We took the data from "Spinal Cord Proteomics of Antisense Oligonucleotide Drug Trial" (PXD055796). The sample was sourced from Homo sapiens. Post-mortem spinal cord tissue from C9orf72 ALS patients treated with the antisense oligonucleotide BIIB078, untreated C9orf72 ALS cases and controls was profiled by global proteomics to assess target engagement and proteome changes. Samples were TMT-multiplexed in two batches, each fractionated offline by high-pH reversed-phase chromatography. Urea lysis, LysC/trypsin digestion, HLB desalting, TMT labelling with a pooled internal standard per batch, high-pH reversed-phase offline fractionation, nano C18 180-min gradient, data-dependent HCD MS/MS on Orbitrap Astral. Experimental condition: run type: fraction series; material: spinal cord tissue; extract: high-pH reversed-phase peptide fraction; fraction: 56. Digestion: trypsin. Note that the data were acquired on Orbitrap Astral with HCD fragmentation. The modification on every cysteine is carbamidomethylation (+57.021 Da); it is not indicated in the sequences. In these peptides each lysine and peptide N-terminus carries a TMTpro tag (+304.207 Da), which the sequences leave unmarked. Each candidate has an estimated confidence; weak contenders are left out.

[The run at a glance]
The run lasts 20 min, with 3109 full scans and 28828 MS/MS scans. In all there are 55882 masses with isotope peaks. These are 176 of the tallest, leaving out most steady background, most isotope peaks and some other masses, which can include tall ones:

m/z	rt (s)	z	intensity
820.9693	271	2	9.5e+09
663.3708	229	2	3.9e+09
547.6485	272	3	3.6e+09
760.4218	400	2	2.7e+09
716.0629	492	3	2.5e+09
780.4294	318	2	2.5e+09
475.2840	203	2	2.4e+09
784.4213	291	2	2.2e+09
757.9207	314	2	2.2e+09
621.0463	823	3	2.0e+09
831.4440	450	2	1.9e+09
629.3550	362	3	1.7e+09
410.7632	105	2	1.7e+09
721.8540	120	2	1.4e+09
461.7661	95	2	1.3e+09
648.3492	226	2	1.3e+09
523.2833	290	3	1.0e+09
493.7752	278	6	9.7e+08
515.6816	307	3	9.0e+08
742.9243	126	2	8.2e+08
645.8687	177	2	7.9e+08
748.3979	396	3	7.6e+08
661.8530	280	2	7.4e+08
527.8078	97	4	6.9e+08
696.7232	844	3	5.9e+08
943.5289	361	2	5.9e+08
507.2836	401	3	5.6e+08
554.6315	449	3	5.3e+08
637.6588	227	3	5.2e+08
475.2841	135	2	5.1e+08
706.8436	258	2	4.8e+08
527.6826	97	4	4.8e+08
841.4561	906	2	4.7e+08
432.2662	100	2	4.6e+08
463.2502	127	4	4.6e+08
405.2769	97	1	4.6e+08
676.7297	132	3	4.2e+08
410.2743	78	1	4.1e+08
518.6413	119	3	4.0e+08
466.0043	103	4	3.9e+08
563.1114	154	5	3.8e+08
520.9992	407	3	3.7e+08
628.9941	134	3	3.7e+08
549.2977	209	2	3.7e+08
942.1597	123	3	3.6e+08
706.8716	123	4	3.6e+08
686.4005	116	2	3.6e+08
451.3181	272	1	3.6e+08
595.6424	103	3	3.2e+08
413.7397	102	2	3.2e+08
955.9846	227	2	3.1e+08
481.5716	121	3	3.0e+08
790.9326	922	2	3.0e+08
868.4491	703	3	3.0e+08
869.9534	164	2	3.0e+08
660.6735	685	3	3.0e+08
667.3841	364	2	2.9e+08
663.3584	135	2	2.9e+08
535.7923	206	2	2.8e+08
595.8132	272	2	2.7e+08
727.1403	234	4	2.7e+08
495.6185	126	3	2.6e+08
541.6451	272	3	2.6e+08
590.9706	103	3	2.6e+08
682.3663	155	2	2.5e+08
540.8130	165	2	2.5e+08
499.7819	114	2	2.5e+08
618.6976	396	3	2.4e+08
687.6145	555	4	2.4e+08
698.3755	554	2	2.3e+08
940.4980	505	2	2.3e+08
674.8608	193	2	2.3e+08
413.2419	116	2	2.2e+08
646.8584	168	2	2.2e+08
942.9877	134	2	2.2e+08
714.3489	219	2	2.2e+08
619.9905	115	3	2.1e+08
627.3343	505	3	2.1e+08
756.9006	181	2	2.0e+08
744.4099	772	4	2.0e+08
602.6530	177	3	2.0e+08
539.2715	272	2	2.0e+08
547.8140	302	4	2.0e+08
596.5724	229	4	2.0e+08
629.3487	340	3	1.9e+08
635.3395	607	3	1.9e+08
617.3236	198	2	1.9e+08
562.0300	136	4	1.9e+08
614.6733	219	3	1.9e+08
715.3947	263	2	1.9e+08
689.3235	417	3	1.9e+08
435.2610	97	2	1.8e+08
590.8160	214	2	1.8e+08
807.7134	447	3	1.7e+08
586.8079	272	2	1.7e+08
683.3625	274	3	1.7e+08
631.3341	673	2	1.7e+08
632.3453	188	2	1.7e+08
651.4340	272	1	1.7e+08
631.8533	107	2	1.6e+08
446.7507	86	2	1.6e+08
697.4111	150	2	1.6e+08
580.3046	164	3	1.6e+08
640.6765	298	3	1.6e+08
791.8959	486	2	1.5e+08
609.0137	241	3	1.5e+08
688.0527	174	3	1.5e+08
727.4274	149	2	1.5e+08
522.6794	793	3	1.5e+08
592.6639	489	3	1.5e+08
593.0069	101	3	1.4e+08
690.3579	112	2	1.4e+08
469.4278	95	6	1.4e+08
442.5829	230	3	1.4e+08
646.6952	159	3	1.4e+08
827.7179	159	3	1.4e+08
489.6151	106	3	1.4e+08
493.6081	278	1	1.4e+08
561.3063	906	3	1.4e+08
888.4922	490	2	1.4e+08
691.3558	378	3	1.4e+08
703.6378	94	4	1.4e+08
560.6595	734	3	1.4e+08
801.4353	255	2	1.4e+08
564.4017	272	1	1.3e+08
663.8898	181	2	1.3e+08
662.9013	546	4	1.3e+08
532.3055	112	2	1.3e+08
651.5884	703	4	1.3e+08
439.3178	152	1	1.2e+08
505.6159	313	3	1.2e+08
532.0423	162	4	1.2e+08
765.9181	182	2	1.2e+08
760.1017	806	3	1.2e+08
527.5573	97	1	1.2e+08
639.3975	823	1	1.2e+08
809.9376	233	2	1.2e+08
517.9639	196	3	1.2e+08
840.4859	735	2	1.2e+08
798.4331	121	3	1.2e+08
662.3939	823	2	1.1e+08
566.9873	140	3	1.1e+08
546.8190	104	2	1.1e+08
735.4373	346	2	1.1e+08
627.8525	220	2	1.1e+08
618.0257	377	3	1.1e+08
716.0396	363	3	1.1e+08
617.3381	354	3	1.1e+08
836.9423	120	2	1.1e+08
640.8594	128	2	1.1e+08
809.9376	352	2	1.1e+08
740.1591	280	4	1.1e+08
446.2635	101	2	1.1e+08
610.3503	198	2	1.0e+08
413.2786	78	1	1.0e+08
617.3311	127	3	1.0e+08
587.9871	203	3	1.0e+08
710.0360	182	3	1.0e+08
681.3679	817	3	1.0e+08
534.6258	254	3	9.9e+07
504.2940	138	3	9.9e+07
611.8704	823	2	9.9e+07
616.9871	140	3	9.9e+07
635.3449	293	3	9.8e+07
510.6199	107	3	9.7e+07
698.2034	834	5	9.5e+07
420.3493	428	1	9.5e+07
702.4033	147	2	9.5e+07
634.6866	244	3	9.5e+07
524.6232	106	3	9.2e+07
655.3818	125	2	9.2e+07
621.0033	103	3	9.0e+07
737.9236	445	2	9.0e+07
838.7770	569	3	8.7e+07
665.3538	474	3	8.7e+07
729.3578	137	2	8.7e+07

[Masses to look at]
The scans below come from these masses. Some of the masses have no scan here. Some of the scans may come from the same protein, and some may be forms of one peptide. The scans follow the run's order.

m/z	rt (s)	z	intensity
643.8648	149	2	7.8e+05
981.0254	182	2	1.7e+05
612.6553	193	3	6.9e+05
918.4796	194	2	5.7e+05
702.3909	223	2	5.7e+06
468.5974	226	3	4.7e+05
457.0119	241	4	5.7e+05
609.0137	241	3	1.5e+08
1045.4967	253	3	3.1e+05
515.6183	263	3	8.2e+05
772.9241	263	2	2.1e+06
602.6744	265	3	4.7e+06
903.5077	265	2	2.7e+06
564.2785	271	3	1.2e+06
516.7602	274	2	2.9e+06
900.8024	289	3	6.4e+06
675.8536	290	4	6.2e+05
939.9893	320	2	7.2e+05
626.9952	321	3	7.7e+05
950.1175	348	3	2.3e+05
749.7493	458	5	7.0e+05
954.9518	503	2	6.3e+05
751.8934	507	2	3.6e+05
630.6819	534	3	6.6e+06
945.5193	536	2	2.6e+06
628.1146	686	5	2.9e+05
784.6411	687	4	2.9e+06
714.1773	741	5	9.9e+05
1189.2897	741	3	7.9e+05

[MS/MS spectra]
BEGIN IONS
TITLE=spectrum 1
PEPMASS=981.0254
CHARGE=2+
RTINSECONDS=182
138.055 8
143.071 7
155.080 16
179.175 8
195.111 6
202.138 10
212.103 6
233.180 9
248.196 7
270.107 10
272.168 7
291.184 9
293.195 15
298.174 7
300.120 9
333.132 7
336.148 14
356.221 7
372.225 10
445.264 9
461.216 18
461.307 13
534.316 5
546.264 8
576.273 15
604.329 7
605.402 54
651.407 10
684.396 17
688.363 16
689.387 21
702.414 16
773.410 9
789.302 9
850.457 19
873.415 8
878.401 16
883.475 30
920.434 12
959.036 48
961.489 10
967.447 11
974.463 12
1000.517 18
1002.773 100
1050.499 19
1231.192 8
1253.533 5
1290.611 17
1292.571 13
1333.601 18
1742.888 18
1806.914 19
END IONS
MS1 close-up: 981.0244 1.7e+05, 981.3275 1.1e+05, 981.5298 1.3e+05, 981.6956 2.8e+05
Peptide candidates:
* QTQTSEVYDGPK, probability 0.50
Ion assignments:
- b2, 534.316
- y3, 605.402
- y4-H2O, 702.414
- b5, 850.457
- y5, 883.475
- b6-H2O, 961.489

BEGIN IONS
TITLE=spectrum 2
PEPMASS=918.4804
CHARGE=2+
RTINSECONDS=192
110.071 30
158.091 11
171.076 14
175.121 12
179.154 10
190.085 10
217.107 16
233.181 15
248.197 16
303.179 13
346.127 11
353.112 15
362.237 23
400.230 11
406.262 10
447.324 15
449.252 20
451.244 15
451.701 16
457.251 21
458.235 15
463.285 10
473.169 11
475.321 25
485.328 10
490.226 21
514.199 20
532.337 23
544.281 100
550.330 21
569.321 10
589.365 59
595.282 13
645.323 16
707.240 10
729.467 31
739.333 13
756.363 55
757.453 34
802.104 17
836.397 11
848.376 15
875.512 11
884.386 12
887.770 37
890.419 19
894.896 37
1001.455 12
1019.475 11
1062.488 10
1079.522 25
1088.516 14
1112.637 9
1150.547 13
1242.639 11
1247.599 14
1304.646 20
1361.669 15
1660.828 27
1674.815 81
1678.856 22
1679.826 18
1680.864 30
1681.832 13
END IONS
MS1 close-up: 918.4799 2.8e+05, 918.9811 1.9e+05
Peptide candidates:
* GLGGPAPPEPDSGPQR, probability 0.99
Ion assignments:
- y1-NH3, 158.091
- y1, 175.121
- y2, 303.179
- b1, 362.237
- y3, 400.230
- a2, 447.324
- y4, 457.251
- b2, 475.321
- b3, 532.337
- y5, 544.281
- b4, 589.365
- y7-NH3, 739.333
- y7, 756.363
- b6, 757.453
- y10-NH3, 1062.488
- y10, 1079.522
- y11, 1150.547
- y12, 1247.599
- y13, 1304.646
- y14, 1361.669

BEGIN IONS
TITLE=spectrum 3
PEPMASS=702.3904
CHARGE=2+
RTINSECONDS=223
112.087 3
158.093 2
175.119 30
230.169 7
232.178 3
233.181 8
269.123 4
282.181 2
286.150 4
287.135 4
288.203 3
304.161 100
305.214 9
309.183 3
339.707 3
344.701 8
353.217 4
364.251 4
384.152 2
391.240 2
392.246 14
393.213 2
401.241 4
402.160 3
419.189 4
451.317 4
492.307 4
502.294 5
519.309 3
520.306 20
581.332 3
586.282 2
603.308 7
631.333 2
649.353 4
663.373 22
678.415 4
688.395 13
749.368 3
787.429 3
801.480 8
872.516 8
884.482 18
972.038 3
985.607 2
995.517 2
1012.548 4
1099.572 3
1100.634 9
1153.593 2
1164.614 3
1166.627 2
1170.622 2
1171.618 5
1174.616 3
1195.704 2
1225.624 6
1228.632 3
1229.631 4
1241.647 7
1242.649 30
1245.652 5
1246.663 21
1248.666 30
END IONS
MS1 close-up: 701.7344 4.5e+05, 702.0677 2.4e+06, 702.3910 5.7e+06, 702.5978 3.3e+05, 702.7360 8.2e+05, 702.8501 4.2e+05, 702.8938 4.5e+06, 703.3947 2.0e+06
Peptide candidates:
* SQPALALDER, probability 0.99
Ion assignments:
- immonium R-NH3, 112.087
- y1-NH3, 158.093
- y1, 175.119
- internal PAL, 282.181
- y2-H2O, 286.150
- y2-NH3, 287.135
- y2, 304.161
- whole tag, 305.214
- internal PALA, 353.217
- a1, 364.251
- b1, 392.246
- y3-NH3, 402.160
- y3, 419.189
- a2, 492.307
- b2-H2O, 502.294
- b2, 520.306
- internal PALALD, 581.332
- y5-NH3, 586.282
- y5, 603.308
- b4, 688.395
- y7, 787.429
- b5, 801.480
- b6, 872.516
- y8, 884.482
- b7, 985.607
- y9-NH3, 995.517
- y9, 1012.548
- b8, 1100.634

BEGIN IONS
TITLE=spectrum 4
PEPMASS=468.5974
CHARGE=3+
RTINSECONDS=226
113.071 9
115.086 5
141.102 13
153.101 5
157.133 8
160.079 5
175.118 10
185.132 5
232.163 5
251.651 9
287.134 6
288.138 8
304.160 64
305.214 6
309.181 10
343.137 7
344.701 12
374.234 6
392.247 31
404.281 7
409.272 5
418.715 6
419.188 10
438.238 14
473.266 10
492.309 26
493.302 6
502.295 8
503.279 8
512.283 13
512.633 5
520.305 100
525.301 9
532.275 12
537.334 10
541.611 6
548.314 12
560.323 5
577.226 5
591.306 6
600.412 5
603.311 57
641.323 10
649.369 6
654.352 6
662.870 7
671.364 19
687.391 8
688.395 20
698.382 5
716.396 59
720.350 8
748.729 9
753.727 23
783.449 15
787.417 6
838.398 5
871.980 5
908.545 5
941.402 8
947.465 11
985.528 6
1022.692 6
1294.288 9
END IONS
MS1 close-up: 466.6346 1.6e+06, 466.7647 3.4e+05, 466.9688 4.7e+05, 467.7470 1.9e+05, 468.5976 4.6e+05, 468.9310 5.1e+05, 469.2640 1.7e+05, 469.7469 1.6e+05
The same neutral mass as scan 3, in a different charge state and at about the same time. Shared peaks include scan 3's b1, b2, b4, y1, y2, y3, y5 and y7.
Peptide candidates:
* SQPALALDER, probability 0.99
Ion assignments:
- y1, 175.118
- y2-NH3, 287.134
- y2, 304.160
- whole tag, 305.214
- b1, 392.247
- y3, 419.188
- a2, 492.309
- b2-H2O, 502.295
- b2-NH3, 503.279
- b2, 520.305
- y4, 532.275
- y5, 603.311
- b4-NH3, 671.364
- b4, 688.395
- y6-H2O, 698.382
- y6, 716.396
- y7, 787.417

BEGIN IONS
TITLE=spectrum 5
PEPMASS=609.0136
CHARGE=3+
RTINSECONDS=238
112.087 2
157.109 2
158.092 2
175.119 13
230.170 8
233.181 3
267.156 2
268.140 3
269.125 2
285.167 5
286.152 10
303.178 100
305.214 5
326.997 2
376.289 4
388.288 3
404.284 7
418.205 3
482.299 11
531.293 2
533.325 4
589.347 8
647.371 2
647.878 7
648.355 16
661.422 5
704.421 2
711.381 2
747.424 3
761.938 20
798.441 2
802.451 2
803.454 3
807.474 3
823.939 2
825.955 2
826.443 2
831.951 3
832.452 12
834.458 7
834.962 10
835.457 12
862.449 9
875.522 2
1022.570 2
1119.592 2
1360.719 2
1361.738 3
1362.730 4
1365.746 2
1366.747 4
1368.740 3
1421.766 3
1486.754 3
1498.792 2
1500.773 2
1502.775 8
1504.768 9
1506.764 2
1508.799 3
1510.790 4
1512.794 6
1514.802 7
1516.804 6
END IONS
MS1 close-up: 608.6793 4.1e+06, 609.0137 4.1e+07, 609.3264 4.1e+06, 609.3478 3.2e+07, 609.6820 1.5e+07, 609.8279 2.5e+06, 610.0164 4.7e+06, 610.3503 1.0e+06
Peptide candidates:
* VEDVDKLDQR, probability 0.99
Ion assignments:
- immonium R-NH3, 112.087
- y1-H2O, 157.109
- y1-NH3, 158.092
- y1, 175.119
- y2-H2O, 285.167
- y2-NH3, 286.152
- y2, 303.178
- whole tag, 305.214
- a1, 376.289
- b1, 404.284
- y3, 418.205
- y5 2+, 482.299
- y4, 531.293
- b2, 533.325
- y7 2+, 589.347
- b6 2+, 647.878
- b3, 648.355
- internal DKL, 661.422
- b7 2+, 704.421
- y9 2+, 711.381
- b4, 747.424
- b8 2+, 761.938
- b9 2+, 825.955
- a5, 834.458
- b5, 862.449
- y9, 1421.766

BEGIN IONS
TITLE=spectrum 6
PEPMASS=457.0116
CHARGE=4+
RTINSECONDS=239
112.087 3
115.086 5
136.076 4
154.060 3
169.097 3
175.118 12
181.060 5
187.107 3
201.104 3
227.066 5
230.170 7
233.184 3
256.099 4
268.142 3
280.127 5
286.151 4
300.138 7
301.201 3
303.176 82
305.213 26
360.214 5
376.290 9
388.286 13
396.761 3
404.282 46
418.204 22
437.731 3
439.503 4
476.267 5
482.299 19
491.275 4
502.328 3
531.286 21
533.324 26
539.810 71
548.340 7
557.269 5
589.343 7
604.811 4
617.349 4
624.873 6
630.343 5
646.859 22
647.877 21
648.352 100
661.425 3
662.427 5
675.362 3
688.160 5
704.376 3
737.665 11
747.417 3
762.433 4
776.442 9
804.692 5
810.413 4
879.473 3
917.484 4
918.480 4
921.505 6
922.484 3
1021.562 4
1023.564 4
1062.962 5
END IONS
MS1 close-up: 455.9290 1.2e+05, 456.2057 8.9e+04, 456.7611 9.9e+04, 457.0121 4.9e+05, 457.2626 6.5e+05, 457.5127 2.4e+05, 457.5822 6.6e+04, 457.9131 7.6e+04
Same neutral mass as scan 5, at another charge and at about the same time. The peaks in common include scan 5's b4, b6 2+, y1, y2, y3, y4, y5 2+ and y7 2+.
Peptide candidates:
* VEDVDKLDQR, probability 0.99
Ion assignments:
- immonium R-NH3, 112.087
- y1, 175.118
- y2-NH3, 286.151
- y2, 303.176
- whole tag, 305.213
- y6 3+, 360.214
- a1, 376.290
- b1, 404.282
- y3, 418.204
- y5 2+, 482.299
- y4, 531.286
- b2, 533.324
- y6 2+, 539.810
- y7 2+, 589.343
- b3-H2O, 630.343
- y8 2+, 646.859
- b6 2+, 647.877
- b3, 648.352
- b4, 747.417
- internal DVDK, 762.433
- internal DKLD, 776.442

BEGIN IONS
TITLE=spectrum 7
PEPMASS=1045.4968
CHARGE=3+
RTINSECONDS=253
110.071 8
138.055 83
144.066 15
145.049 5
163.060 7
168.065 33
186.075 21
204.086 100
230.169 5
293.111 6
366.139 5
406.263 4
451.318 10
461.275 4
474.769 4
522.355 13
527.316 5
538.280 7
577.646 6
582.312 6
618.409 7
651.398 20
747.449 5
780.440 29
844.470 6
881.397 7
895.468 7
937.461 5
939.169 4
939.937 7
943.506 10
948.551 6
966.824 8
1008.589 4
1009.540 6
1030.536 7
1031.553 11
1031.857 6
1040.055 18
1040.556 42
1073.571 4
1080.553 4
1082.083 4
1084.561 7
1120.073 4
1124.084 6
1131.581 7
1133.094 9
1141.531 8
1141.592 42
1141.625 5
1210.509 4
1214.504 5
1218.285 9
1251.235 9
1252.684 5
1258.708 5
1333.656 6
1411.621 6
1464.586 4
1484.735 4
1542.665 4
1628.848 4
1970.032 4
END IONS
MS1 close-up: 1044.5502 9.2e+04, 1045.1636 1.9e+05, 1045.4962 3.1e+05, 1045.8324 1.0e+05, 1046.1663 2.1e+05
Peptide candidates:
* TVLEN[+1054.3700]STSYEEAK with an M+1 precursor, probability 0.90
Ion assignments:
- HexNAc fragment, 138.055
- HexNAc fragment, 144.066
- HexNAc-2H2O, 168.065
- HexNAc-H2O, 186.075
- HexNAc, 204.086
- internal YE, 293.111
- HexHexNAc, 366.139
- b1, 406.263
- y1, 451.318
- y2, 522.355
- b3, 618.409
- y3, 651.398
- b4, 747.449
- y4, 780.440
- b5-NH3, 844.470
- y5, 943.506
- y6, 1030.536
- b7-H2O, 1031.553
- Y0 2+, 1040.055
- Y0 2+ iso1, 1040.556
- y7, 1131.581
- Y1 2+, 1141.592

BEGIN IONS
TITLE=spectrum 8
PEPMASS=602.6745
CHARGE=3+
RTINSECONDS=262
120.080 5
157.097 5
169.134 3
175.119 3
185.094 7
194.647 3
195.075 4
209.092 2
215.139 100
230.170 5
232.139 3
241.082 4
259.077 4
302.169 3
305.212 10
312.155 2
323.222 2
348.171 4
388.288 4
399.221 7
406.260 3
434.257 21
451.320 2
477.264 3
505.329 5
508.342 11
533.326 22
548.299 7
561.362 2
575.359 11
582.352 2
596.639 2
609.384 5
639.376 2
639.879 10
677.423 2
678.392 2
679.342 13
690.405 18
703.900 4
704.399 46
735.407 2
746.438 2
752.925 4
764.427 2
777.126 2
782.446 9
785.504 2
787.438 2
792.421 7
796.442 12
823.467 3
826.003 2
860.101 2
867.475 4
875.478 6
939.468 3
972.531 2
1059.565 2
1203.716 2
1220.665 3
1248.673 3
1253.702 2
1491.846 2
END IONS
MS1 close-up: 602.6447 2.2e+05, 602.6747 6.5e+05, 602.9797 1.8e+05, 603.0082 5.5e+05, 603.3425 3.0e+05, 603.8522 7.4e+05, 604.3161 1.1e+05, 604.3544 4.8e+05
Peptide candidates:
* EVPSKEEPSPV, probability 0.99
Ion assignments:
- y2, 215.139
- y3, 302.169
- whole tag, 305.212
- y4, 399.221
- a1, 406.260
- b1, 434.257
- a2, 505.329
- b2, 533.326
- b5 2+, 575.359
- b6 2+, 639.879
- b7 2+, 704.399
- internal PSKE, 746.438
- b8 2+, 752.925
- b9-H2O 2+, 787.438
- b9 2+, 796.442
- internal PSKEE, 875.478
- internal PSKEEP, 972.531

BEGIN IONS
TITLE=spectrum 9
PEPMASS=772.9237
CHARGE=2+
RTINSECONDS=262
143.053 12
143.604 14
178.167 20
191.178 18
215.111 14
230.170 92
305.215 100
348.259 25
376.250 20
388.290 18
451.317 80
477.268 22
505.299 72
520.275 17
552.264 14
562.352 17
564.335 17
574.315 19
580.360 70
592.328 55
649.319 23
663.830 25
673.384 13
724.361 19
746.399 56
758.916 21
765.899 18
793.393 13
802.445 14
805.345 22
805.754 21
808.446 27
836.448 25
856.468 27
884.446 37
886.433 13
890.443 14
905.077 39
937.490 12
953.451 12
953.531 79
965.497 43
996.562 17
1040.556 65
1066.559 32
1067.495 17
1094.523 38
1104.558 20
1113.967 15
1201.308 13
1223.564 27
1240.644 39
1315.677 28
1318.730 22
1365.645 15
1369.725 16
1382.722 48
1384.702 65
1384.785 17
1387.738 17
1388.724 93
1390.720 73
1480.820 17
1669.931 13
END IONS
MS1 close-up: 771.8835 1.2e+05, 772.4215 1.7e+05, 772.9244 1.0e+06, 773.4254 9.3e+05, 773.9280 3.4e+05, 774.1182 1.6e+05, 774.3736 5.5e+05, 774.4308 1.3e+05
Peptide candidates:
* AESPFEEK, probability 0.99
Ion assignments:
- whole tag, 305.215
- a1, 348.259
- b1, 376.250
- y1, 451.317
- y5 2+, 477.268
- b2, 505.299
- y2-H2O, 562.352
- a3, 564.335
- b3-H2O, 574.315
- y2, 580.360
- b3, 592.328
- b5, 836.448
- y4, 856.468
- a6, 937.490
- y5, 953.531
- b6, 965.497
- y6, 1040.556
- b7, 1094.523

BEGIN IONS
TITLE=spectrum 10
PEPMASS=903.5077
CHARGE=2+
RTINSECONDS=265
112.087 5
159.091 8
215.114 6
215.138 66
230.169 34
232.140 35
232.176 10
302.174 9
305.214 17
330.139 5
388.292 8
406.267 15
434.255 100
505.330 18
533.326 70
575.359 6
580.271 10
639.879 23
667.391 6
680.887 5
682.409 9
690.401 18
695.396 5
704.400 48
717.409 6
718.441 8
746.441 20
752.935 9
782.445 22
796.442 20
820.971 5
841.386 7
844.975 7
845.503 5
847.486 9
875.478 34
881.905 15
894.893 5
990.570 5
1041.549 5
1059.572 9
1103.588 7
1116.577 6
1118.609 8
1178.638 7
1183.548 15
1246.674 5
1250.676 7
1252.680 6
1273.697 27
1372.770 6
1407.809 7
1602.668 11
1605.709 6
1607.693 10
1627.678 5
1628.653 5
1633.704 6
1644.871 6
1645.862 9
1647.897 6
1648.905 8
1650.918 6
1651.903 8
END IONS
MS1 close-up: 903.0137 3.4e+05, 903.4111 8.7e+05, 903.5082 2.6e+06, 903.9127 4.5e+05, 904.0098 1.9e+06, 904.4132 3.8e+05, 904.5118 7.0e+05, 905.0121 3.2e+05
The same neutral mass as scan 8, at another charge and at about the same time. The peaks in common include that scan's b2, b5 2+, b6 2+, b7 2+, b8 2+, b9 2+, y2 and y3.
Peptide candidates:
* EVPSKEEPSPV, probability 0.99
Ion assignments:
- y2, 215.138
- y3, 302.174
- whole tag, 305.214
- a1, 406.267
- b1, 434.255
- a2, 505.330
- b2, 533.326
- b5 2+, 575.359
- b6 2+, 639.879
- b7-H2O 2+, 695.396
- b7 2+, 704.400
- b4, 717.409
- internal PSKE, 746.441
- b8 2+, 752.935
- b9 2+, 796.442
- b10 2+, 844.975
- internal PSKEE, 875.478
- y9, 1273.697
- y10, 1372.770
- b7, 1407.809

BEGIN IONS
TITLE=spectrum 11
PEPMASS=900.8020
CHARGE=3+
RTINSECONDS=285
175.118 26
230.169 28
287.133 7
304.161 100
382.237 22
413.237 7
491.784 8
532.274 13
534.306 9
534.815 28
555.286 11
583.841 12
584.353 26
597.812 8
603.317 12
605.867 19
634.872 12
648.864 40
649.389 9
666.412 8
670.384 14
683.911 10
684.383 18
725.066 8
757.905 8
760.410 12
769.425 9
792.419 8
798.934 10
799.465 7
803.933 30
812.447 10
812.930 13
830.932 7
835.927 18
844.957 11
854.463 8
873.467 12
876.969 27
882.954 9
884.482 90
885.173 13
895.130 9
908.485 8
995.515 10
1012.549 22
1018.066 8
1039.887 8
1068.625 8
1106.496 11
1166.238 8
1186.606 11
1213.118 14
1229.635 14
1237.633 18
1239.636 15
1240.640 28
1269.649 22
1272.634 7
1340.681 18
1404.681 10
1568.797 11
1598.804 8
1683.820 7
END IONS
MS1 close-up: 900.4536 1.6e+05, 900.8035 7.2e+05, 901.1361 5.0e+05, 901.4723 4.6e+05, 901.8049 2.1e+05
Relative to scan 4, this peptide measures about 1296.61 Da heavier. Shared peaks include that scan's y1, y2, y4 and y5.
Peptide candidates:
* KTDDVEAM[+15.9949]SSQPALALDER, probability 0.99
Ion assignments:
- y1, 175.118
- y2-NH3, 287.133
- y2, 304.161
- internal LALD, 413.237
- y4, 532.274
- b4 2+, 534.815
- b5 2+, 584.353
- y5, 603.317
- b6 2+, 648.864
- b7 2+, 684.383
- b8 2+, 757.905
- y7-H2O, 769.425
- b9-H2O 2+, 792.419
- b10-H2O 2+, 835.927
- y8, 884.482
- prec-NH3 3+, 895.130
- y9-NH3, 995.515
- y9, 1012.549
- b4, 1068.625
- y11, 1186.606
- y12-CH4SO, 1269.649
- y13-CH4SO, 1340.681
- y13, 1404.681
- y15-CH4SO, 1568.797
- y16-CH4SO, 1683.820

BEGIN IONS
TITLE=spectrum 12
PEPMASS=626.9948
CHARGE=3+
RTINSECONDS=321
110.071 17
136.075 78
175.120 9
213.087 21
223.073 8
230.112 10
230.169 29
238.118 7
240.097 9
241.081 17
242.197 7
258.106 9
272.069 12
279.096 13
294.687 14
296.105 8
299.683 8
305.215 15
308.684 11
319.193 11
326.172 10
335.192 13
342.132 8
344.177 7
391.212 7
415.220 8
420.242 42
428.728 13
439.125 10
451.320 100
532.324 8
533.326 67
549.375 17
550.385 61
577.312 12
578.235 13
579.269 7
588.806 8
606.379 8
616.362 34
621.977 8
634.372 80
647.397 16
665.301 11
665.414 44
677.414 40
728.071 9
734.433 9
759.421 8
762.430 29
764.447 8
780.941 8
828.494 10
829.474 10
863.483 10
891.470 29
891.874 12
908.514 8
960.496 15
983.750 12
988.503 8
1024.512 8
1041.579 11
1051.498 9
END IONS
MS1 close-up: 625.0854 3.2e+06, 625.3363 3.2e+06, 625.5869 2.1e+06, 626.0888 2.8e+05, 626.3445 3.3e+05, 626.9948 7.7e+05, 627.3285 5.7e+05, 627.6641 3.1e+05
Peptide candidates:
* DLTQECYDVK, probability 0.99
Ion assignments:
- immonium Y, 136.075
- internal TQ, 230.112
- internal QE-H2O, 240.097
- internal QE, 258.106
- internal YD, 279.096
- whole tag, 305.215
- b1, 420.242
- internal CYD, 439.125
- y1, 451.320
- b2, 533.326
- y2, 550.385
- a3, 606.379
- b3-H2O, 616.362
- b3, 634.372
- y3-H2O, 647.397
- y3, 665.414
- a4, 734.433
- b4, 762.430
- y4, 828.494
- a5, 863.483
- b5, 891.470
- y5, 988.503
- b6, 1051.498

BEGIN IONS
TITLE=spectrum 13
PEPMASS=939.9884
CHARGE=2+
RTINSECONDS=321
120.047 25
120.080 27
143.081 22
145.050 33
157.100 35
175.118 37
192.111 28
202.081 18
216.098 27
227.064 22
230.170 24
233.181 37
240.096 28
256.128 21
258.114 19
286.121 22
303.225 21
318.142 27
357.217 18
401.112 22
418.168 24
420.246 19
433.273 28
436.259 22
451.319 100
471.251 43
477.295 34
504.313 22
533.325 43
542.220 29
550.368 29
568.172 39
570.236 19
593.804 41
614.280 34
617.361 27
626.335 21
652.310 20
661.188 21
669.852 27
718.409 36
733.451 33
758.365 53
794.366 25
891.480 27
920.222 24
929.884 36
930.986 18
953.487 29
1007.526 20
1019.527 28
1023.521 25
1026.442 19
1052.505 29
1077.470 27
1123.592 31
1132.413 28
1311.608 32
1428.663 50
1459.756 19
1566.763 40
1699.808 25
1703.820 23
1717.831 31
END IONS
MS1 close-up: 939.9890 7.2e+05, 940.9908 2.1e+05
Same neutral mass as scan 12, in a different charge state and at about the same time. The peaks in common include that scan's b1, b2, b5 and y1.
Peptide candidates:
* DLTQECYDVK, probability 0.90
Ion assignments:
- b1, 420.246
- y1, 451.319
- b2, 533.325
- b5, 891.480
- prec-H2O 2+, 930.986
- b8-H2O, 1311.608
- b9, 1428.663
- y9, 1459.756

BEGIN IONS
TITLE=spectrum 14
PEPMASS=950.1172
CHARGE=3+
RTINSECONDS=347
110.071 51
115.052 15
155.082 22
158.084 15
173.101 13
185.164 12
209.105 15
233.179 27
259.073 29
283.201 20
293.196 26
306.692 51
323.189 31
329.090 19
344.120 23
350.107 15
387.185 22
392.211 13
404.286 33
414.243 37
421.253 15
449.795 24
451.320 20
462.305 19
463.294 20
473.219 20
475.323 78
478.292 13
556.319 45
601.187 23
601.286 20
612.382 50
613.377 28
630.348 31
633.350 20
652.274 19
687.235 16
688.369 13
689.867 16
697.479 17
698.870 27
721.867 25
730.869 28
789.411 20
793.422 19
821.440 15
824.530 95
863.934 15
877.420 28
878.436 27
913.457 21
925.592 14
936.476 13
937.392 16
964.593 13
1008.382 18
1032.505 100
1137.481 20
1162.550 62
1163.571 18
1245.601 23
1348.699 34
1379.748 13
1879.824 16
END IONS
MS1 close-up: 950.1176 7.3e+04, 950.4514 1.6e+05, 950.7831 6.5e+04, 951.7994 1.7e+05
Peptide candidates:
* VAHIVTGEM[+15.9949]DSYEPGAYTEGVM[+15.9949]R, probability 0.90
Ion assignments:
- immonium H, 110.071
- b3 2+, 306.692
- b1, 404.286
- internal AHIV, 421.253
- b6 2+, 463.294
- b2, 475.323
- b8 2+, 556.319
- b3, 612.382
- b11-H2O 2+, 721.867
- b11 2+, 730.869
- b5, 824.530
- y8-CH4SO, 878.436
- b6, 925.592
- b7-H2O, 964.593

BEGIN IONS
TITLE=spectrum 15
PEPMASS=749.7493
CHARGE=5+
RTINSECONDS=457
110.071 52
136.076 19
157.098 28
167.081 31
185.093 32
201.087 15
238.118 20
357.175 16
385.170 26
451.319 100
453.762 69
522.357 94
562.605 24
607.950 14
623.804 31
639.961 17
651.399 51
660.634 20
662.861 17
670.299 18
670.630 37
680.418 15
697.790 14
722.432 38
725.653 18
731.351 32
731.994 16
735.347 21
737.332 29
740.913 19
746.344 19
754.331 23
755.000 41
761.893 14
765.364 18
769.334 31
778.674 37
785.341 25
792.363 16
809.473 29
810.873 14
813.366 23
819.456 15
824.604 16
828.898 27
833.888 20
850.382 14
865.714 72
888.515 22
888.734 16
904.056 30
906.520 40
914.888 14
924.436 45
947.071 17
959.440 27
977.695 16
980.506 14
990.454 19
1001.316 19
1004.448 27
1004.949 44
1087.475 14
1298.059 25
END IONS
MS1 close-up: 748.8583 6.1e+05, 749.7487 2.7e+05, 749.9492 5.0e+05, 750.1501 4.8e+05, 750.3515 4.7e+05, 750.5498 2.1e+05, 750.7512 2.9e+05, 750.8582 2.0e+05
Peptide candidates:
* SLECVSHEVDSHYCPSCLENMPSAEAK, probability 0.90
Ion assignments:
- immonium H, 110.071
- immonium Y, 136.076
- internal PS-CO, 157.098
- internal PS-H2O, 167.081
- internal PS, 185.093
- internal AE, 201.087
- internal LEN, 357.175
- internal PSAE, 385.170
- y1, 451.319
- y6 2+, 453.762
- y2, 522.357
- b8 2+, 623.804
- y3, 651.399
- y4, 722.432
- prec-NH3 5+, 746.344
- b11-H2O 2+, 765.364
- y5, 809.473
- b12-H2O 2+, 833.888
- y6-H2O, 888.515
- y6, 906.520
- b13 2+, 924.436
- b21 3+, 947.071
- b6, 980.506
- b14 2+, 1004.448
- b14 2+ iso1, 1004.949
- b16-H2O 2+, 1087.475

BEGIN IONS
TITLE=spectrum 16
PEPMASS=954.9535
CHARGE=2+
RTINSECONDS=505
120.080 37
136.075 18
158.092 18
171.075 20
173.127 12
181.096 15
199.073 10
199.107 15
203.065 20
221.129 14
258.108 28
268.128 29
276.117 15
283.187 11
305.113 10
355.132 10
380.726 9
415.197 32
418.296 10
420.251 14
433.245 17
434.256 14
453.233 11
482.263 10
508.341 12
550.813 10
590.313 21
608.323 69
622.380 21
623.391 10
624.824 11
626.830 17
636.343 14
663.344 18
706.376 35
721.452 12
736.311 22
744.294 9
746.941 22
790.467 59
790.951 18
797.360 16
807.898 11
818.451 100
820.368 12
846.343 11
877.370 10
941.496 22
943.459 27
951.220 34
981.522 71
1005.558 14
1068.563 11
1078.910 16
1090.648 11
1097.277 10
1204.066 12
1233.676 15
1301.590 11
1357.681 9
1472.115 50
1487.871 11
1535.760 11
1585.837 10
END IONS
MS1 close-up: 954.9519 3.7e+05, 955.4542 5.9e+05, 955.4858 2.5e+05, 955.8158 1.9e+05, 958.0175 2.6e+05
Peptide candidates:
* ESSPLYSPTFSDSTS, probability 0.65
Ion assignments:
- immonium F, 120.080
- immonium Y, 136.075
- y3-H2O, 276.117
- b1, 434.256
- b3-H2O, 590.313
- b3, 608.323
- y7, 744.294
- a5, 790.467
- b5, 818.451
- b6, 981.522
- b7, 1068.563
- y12, 1301.590

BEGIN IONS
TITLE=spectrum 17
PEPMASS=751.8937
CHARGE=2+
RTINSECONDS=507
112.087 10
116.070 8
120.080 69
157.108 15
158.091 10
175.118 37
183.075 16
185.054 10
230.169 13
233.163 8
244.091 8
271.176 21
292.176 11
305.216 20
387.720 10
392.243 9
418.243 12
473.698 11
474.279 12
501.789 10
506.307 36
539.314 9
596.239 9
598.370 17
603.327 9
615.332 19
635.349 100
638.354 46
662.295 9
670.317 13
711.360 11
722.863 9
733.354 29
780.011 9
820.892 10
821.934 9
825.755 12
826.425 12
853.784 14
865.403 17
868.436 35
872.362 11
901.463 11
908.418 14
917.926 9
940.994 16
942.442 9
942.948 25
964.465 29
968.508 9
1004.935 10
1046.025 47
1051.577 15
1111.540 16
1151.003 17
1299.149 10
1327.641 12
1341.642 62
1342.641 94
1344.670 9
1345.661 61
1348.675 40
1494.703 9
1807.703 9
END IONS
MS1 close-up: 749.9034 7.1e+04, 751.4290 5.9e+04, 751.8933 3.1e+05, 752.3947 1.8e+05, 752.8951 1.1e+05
Peptide candidates:
* SFVDDEAFIR, probability 0.99
Ion assignments:
- immonium R-NH3, 112.087
- immonium F, 120.080
- y1-H2O, 157.108
- y1-NH3, 158.091
- y1, 175.118
- y2-NH3, 271.176
- whole tag, 305.216
- b1, 392.243
- y3-NH3, 418.243
- y4, 506.307
- b2, 539.314
- y5, 635.349
- y6-NH3, 733.354
- y7, 865.403
- b5, 868.436
- y8, 964.465
- y9, 1111.540

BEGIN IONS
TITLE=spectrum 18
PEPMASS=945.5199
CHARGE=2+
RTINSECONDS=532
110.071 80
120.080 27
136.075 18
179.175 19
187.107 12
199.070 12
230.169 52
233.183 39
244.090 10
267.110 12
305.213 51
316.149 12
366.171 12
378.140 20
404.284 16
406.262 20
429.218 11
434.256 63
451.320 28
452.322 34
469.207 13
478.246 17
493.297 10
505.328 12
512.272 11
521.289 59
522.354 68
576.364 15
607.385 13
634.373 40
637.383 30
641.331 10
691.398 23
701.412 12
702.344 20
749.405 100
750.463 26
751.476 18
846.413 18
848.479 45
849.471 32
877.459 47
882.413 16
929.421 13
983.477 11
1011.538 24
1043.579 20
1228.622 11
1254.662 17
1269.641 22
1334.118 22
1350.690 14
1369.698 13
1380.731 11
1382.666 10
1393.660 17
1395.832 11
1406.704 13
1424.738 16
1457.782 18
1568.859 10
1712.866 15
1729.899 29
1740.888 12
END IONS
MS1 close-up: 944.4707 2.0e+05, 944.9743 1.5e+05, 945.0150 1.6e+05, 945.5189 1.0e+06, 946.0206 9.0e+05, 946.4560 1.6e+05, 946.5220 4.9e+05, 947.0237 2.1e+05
Peptide candidates:
* ESLDVYELDAK, probability 0.99
Ion assignments:
- immonium Y, 136.075
- whole tag, 305.213
- internal SLD, 316.149
- a1, 406.262
- b1, 434.256
- y1, 451.320
- a2, 493.297
- y2-NH3, 505.328
- b2, 521.289
- y2, 522.354
- b3, 634.373
- y3, 637.383
- b4, 749.405
- y4, 750.463
- b5, 848.479
- b6, 1011.538
- b9-H2O, 1350.690

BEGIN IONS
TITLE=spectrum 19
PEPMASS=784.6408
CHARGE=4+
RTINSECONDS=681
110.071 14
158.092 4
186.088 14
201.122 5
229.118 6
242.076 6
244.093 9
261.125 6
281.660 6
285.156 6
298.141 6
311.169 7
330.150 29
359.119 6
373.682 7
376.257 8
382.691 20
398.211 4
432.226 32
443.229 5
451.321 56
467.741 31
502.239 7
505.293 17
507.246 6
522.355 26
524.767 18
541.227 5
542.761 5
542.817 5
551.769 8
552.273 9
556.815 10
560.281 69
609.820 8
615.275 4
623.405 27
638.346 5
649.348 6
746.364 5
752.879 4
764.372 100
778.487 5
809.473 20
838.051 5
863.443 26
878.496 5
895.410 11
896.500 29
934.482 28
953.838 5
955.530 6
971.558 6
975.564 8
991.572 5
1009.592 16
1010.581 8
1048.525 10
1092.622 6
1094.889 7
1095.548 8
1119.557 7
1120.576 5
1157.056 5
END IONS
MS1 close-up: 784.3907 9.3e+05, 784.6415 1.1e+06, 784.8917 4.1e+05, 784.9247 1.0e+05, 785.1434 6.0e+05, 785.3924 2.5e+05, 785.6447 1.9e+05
Peptide candidates:
* QEDSVTELTVEDSGESLEDLMAK with an M+2 precursor, probability 0.60
Ion assignments:
- y1, 451.321
- y2, 522.355
- a3, 649.348
- b4-H2O, 746.364
- b4, 764.372
- b5, 863.443

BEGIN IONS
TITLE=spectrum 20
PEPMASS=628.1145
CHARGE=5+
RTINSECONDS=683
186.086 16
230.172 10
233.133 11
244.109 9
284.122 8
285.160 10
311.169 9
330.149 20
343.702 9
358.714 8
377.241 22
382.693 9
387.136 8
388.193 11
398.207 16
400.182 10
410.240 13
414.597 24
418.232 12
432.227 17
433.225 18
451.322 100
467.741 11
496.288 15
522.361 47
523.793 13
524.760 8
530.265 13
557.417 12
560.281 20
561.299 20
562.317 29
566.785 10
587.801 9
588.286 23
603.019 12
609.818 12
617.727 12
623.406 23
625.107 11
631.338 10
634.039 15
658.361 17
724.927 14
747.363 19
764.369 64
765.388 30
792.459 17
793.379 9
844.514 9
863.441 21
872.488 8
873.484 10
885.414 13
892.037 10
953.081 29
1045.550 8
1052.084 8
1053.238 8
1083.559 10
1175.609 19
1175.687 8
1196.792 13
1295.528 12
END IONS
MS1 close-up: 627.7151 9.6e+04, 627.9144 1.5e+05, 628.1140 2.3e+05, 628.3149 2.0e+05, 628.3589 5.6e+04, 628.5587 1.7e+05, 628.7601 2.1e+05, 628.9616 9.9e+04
Peptide candidates:
* QEDSVTELTVEDSGESLEDLMAK with an M+3 precursor, probability 0.60
Ion assignments:
- y1, 451.322
- y2, 522.361
- b2, 562.317
- b4-NH3, 747.363
- b4, 764.369
- b5, 863.441

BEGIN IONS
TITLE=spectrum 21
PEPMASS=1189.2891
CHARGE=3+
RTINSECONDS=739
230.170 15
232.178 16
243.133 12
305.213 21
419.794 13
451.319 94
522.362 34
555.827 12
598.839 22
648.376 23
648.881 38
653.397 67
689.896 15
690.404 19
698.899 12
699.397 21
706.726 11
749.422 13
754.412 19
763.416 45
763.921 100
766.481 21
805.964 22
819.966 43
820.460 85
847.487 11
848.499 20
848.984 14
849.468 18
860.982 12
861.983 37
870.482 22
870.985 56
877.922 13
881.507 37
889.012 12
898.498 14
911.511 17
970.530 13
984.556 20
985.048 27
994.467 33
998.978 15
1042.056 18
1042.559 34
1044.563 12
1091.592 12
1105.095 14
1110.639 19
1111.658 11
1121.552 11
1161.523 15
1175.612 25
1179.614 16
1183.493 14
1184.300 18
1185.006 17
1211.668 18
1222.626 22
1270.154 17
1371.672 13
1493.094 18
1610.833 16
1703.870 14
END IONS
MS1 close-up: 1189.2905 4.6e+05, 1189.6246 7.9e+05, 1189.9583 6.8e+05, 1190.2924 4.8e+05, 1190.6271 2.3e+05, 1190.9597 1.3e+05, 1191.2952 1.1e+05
Peptide candidates:
* KQEDSVTELTVEDSGESLEDLMAK, probability 0.99
Ion assignments:
- whole tag, 305.213
- y1, 451.319
- y2, 522.362
- b5 2+, 598.839
- b6 2+, 648.376
- y3, 653.397
- b7-H2O 2+, 689.896
- b7 2+, 698.899
- b7 2+ iso1, 699.397
- b8-H2O 2+, 754.412
- b8 2+, 763.416
- y4, 766.481
- b9 2+, 819.966
- b10 2+, 870.482
- y5, 881.507
- b11-NH3 2+, 911.511
- b13 2+, 1042.056
- b13 2+ iso1, 1042.559
- b18-NH3 2+, 1270.154

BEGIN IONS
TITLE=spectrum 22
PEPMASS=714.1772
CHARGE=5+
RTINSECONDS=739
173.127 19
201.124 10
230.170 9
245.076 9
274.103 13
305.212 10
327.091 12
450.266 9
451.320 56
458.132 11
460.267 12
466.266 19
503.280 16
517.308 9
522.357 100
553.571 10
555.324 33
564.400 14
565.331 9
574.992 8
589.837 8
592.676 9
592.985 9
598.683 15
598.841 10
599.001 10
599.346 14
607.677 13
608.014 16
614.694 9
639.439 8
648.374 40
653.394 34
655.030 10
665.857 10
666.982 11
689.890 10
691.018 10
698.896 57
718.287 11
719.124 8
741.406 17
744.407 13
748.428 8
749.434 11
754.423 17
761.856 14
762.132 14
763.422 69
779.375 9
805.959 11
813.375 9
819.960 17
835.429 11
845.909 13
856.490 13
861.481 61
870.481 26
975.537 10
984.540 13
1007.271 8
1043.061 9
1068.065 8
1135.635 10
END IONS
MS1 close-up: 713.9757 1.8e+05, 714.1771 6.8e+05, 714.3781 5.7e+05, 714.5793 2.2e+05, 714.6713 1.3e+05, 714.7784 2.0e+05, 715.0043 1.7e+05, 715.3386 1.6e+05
Peptide candidates:
* KQEDSVTELTVEDSGESLEDLMAK with an M+1 precursor, probability 0.90
Ion assignments:
- internal VT-CO, 173.127
- internal VT, 201.124
- internal ED, 245.076
- internal SGE, 274.103
- whole tag, 305.212
- y1, 451.320
- y2, 522.357
- b4 2+, 555.324
- b5-H2O 2+, 589.837
- b5 2+, 598.841
- b5 2+ iso1, 599.346
- b6 2+, 648.374
- y3, 653.394
- b7-H2O 2+, 689.890
- b7 2+, 698.896
- b8-H2O 2+, 754.423
- b8 2+, 763.422
- b9 2+, 819.960
- b10-H2O 2+, 861.481
- b10 2+, 870.481
- b12-H2O 2+, 975.537
- b12 2+, 984.540

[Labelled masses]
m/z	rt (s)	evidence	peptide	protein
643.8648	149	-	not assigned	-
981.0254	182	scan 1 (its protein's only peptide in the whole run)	QTQTSEVYDGPK (uncertain)	PCM1, if the peptide is right (rests on one peptide)
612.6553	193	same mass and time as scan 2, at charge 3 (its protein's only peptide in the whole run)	GLGGPAPPEPDSGPQR	CNNM2 (rests on one peptide)
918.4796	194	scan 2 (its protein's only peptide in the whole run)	GLGGPAPPEPDSGPQR	CNNM2 (rests on one peptide)
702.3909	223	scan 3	SQPALALDER	MAP1B
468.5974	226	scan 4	SQPALALDER	MAP1B
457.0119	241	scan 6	VEDVDKLDQR	PYGM
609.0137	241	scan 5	VEDVDKLDQR	PYGM
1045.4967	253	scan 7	TVLEN[+1054.3700]STSYEEAK with an M+1 precursor	ASAH1
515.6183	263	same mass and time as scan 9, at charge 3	AESPFEEK	MAP1B
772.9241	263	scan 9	AESPFEEK	MAP1B
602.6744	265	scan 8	EVPSKEEPSPV	MAP1B
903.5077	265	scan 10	EVPSKEEPSPV	MAP1B
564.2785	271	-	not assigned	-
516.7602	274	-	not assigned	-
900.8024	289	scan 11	KTDDVEAM[+15.9949]SSQPALALDER	MAP1B
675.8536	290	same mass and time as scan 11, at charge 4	KTDDVEAM[+15.9949]SSQPALALDER	MAP1B
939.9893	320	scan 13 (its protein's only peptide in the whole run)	DLTQECYDVK	SCARA3 (rests on one peptide)
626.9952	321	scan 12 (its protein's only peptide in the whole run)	DLTQECYDVK	SCARA3 (rests on one peptide)
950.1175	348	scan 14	VAHIVTGEM[+15.9949]DSYEPGAYTEGVM[+15.9949]R	CTNNA3
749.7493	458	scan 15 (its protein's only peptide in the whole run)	SLECVSHEVDSHYCPSCLENMPSAEAK	DCTN4 (rests on one peptide)
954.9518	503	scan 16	ESSPLYSPTFSDSTS (uncertain)	MAP1B, if the peptide is right
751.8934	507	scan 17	SFVDDEAFIR	PYGM
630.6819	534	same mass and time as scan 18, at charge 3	ESLDVYELDAK	ASAH1
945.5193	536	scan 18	ESLDVYELDAK	ASAH1
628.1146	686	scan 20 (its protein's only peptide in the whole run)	QEDSVTELTVEDSGESLEDLMAK with an M+3 precursor (uncertain)	UBA5, if the peptide is right (rests on one peptide)
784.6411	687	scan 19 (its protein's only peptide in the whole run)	QEDSVTELTVEDSGESLEDLMAK with an M+2 precursor (uncertain)	UBA5, if the peptide is right (rests on one peptide)
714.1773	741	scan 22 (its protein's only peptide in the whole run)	KQEDSVTELTVEDSGESLEDLMAK with an M+1 precursor	UBA5 (rests on one peptide)
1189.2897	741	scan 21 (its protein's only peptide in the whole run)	KQEDSVTELTVEDSGESLEDLMAK	UBA5 (rests on one peptide)

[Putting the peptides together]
- Scans 3, 4, 8, 9, 10 and 11: 4 peptides of Microtubule-associated protein 1B (MAP1B, P46821). These scans cover residues 606-616, 1425-1432 and 1477-1495 of its 2468 residues. Scan 16 may belong here too.
- Scans 5, 6 and 17: 2 peptides of Glycogen phosphorylase, muscle form (PYGM, P11217). These scans cover residues 524-533 and 716-725 of its 842 residues.
- Scans 7 and 18: 2 peptides of Acid ceramidase (ASAH1, Q13510). These scans cover residues 255-267 and 300-310 of its 395 residues.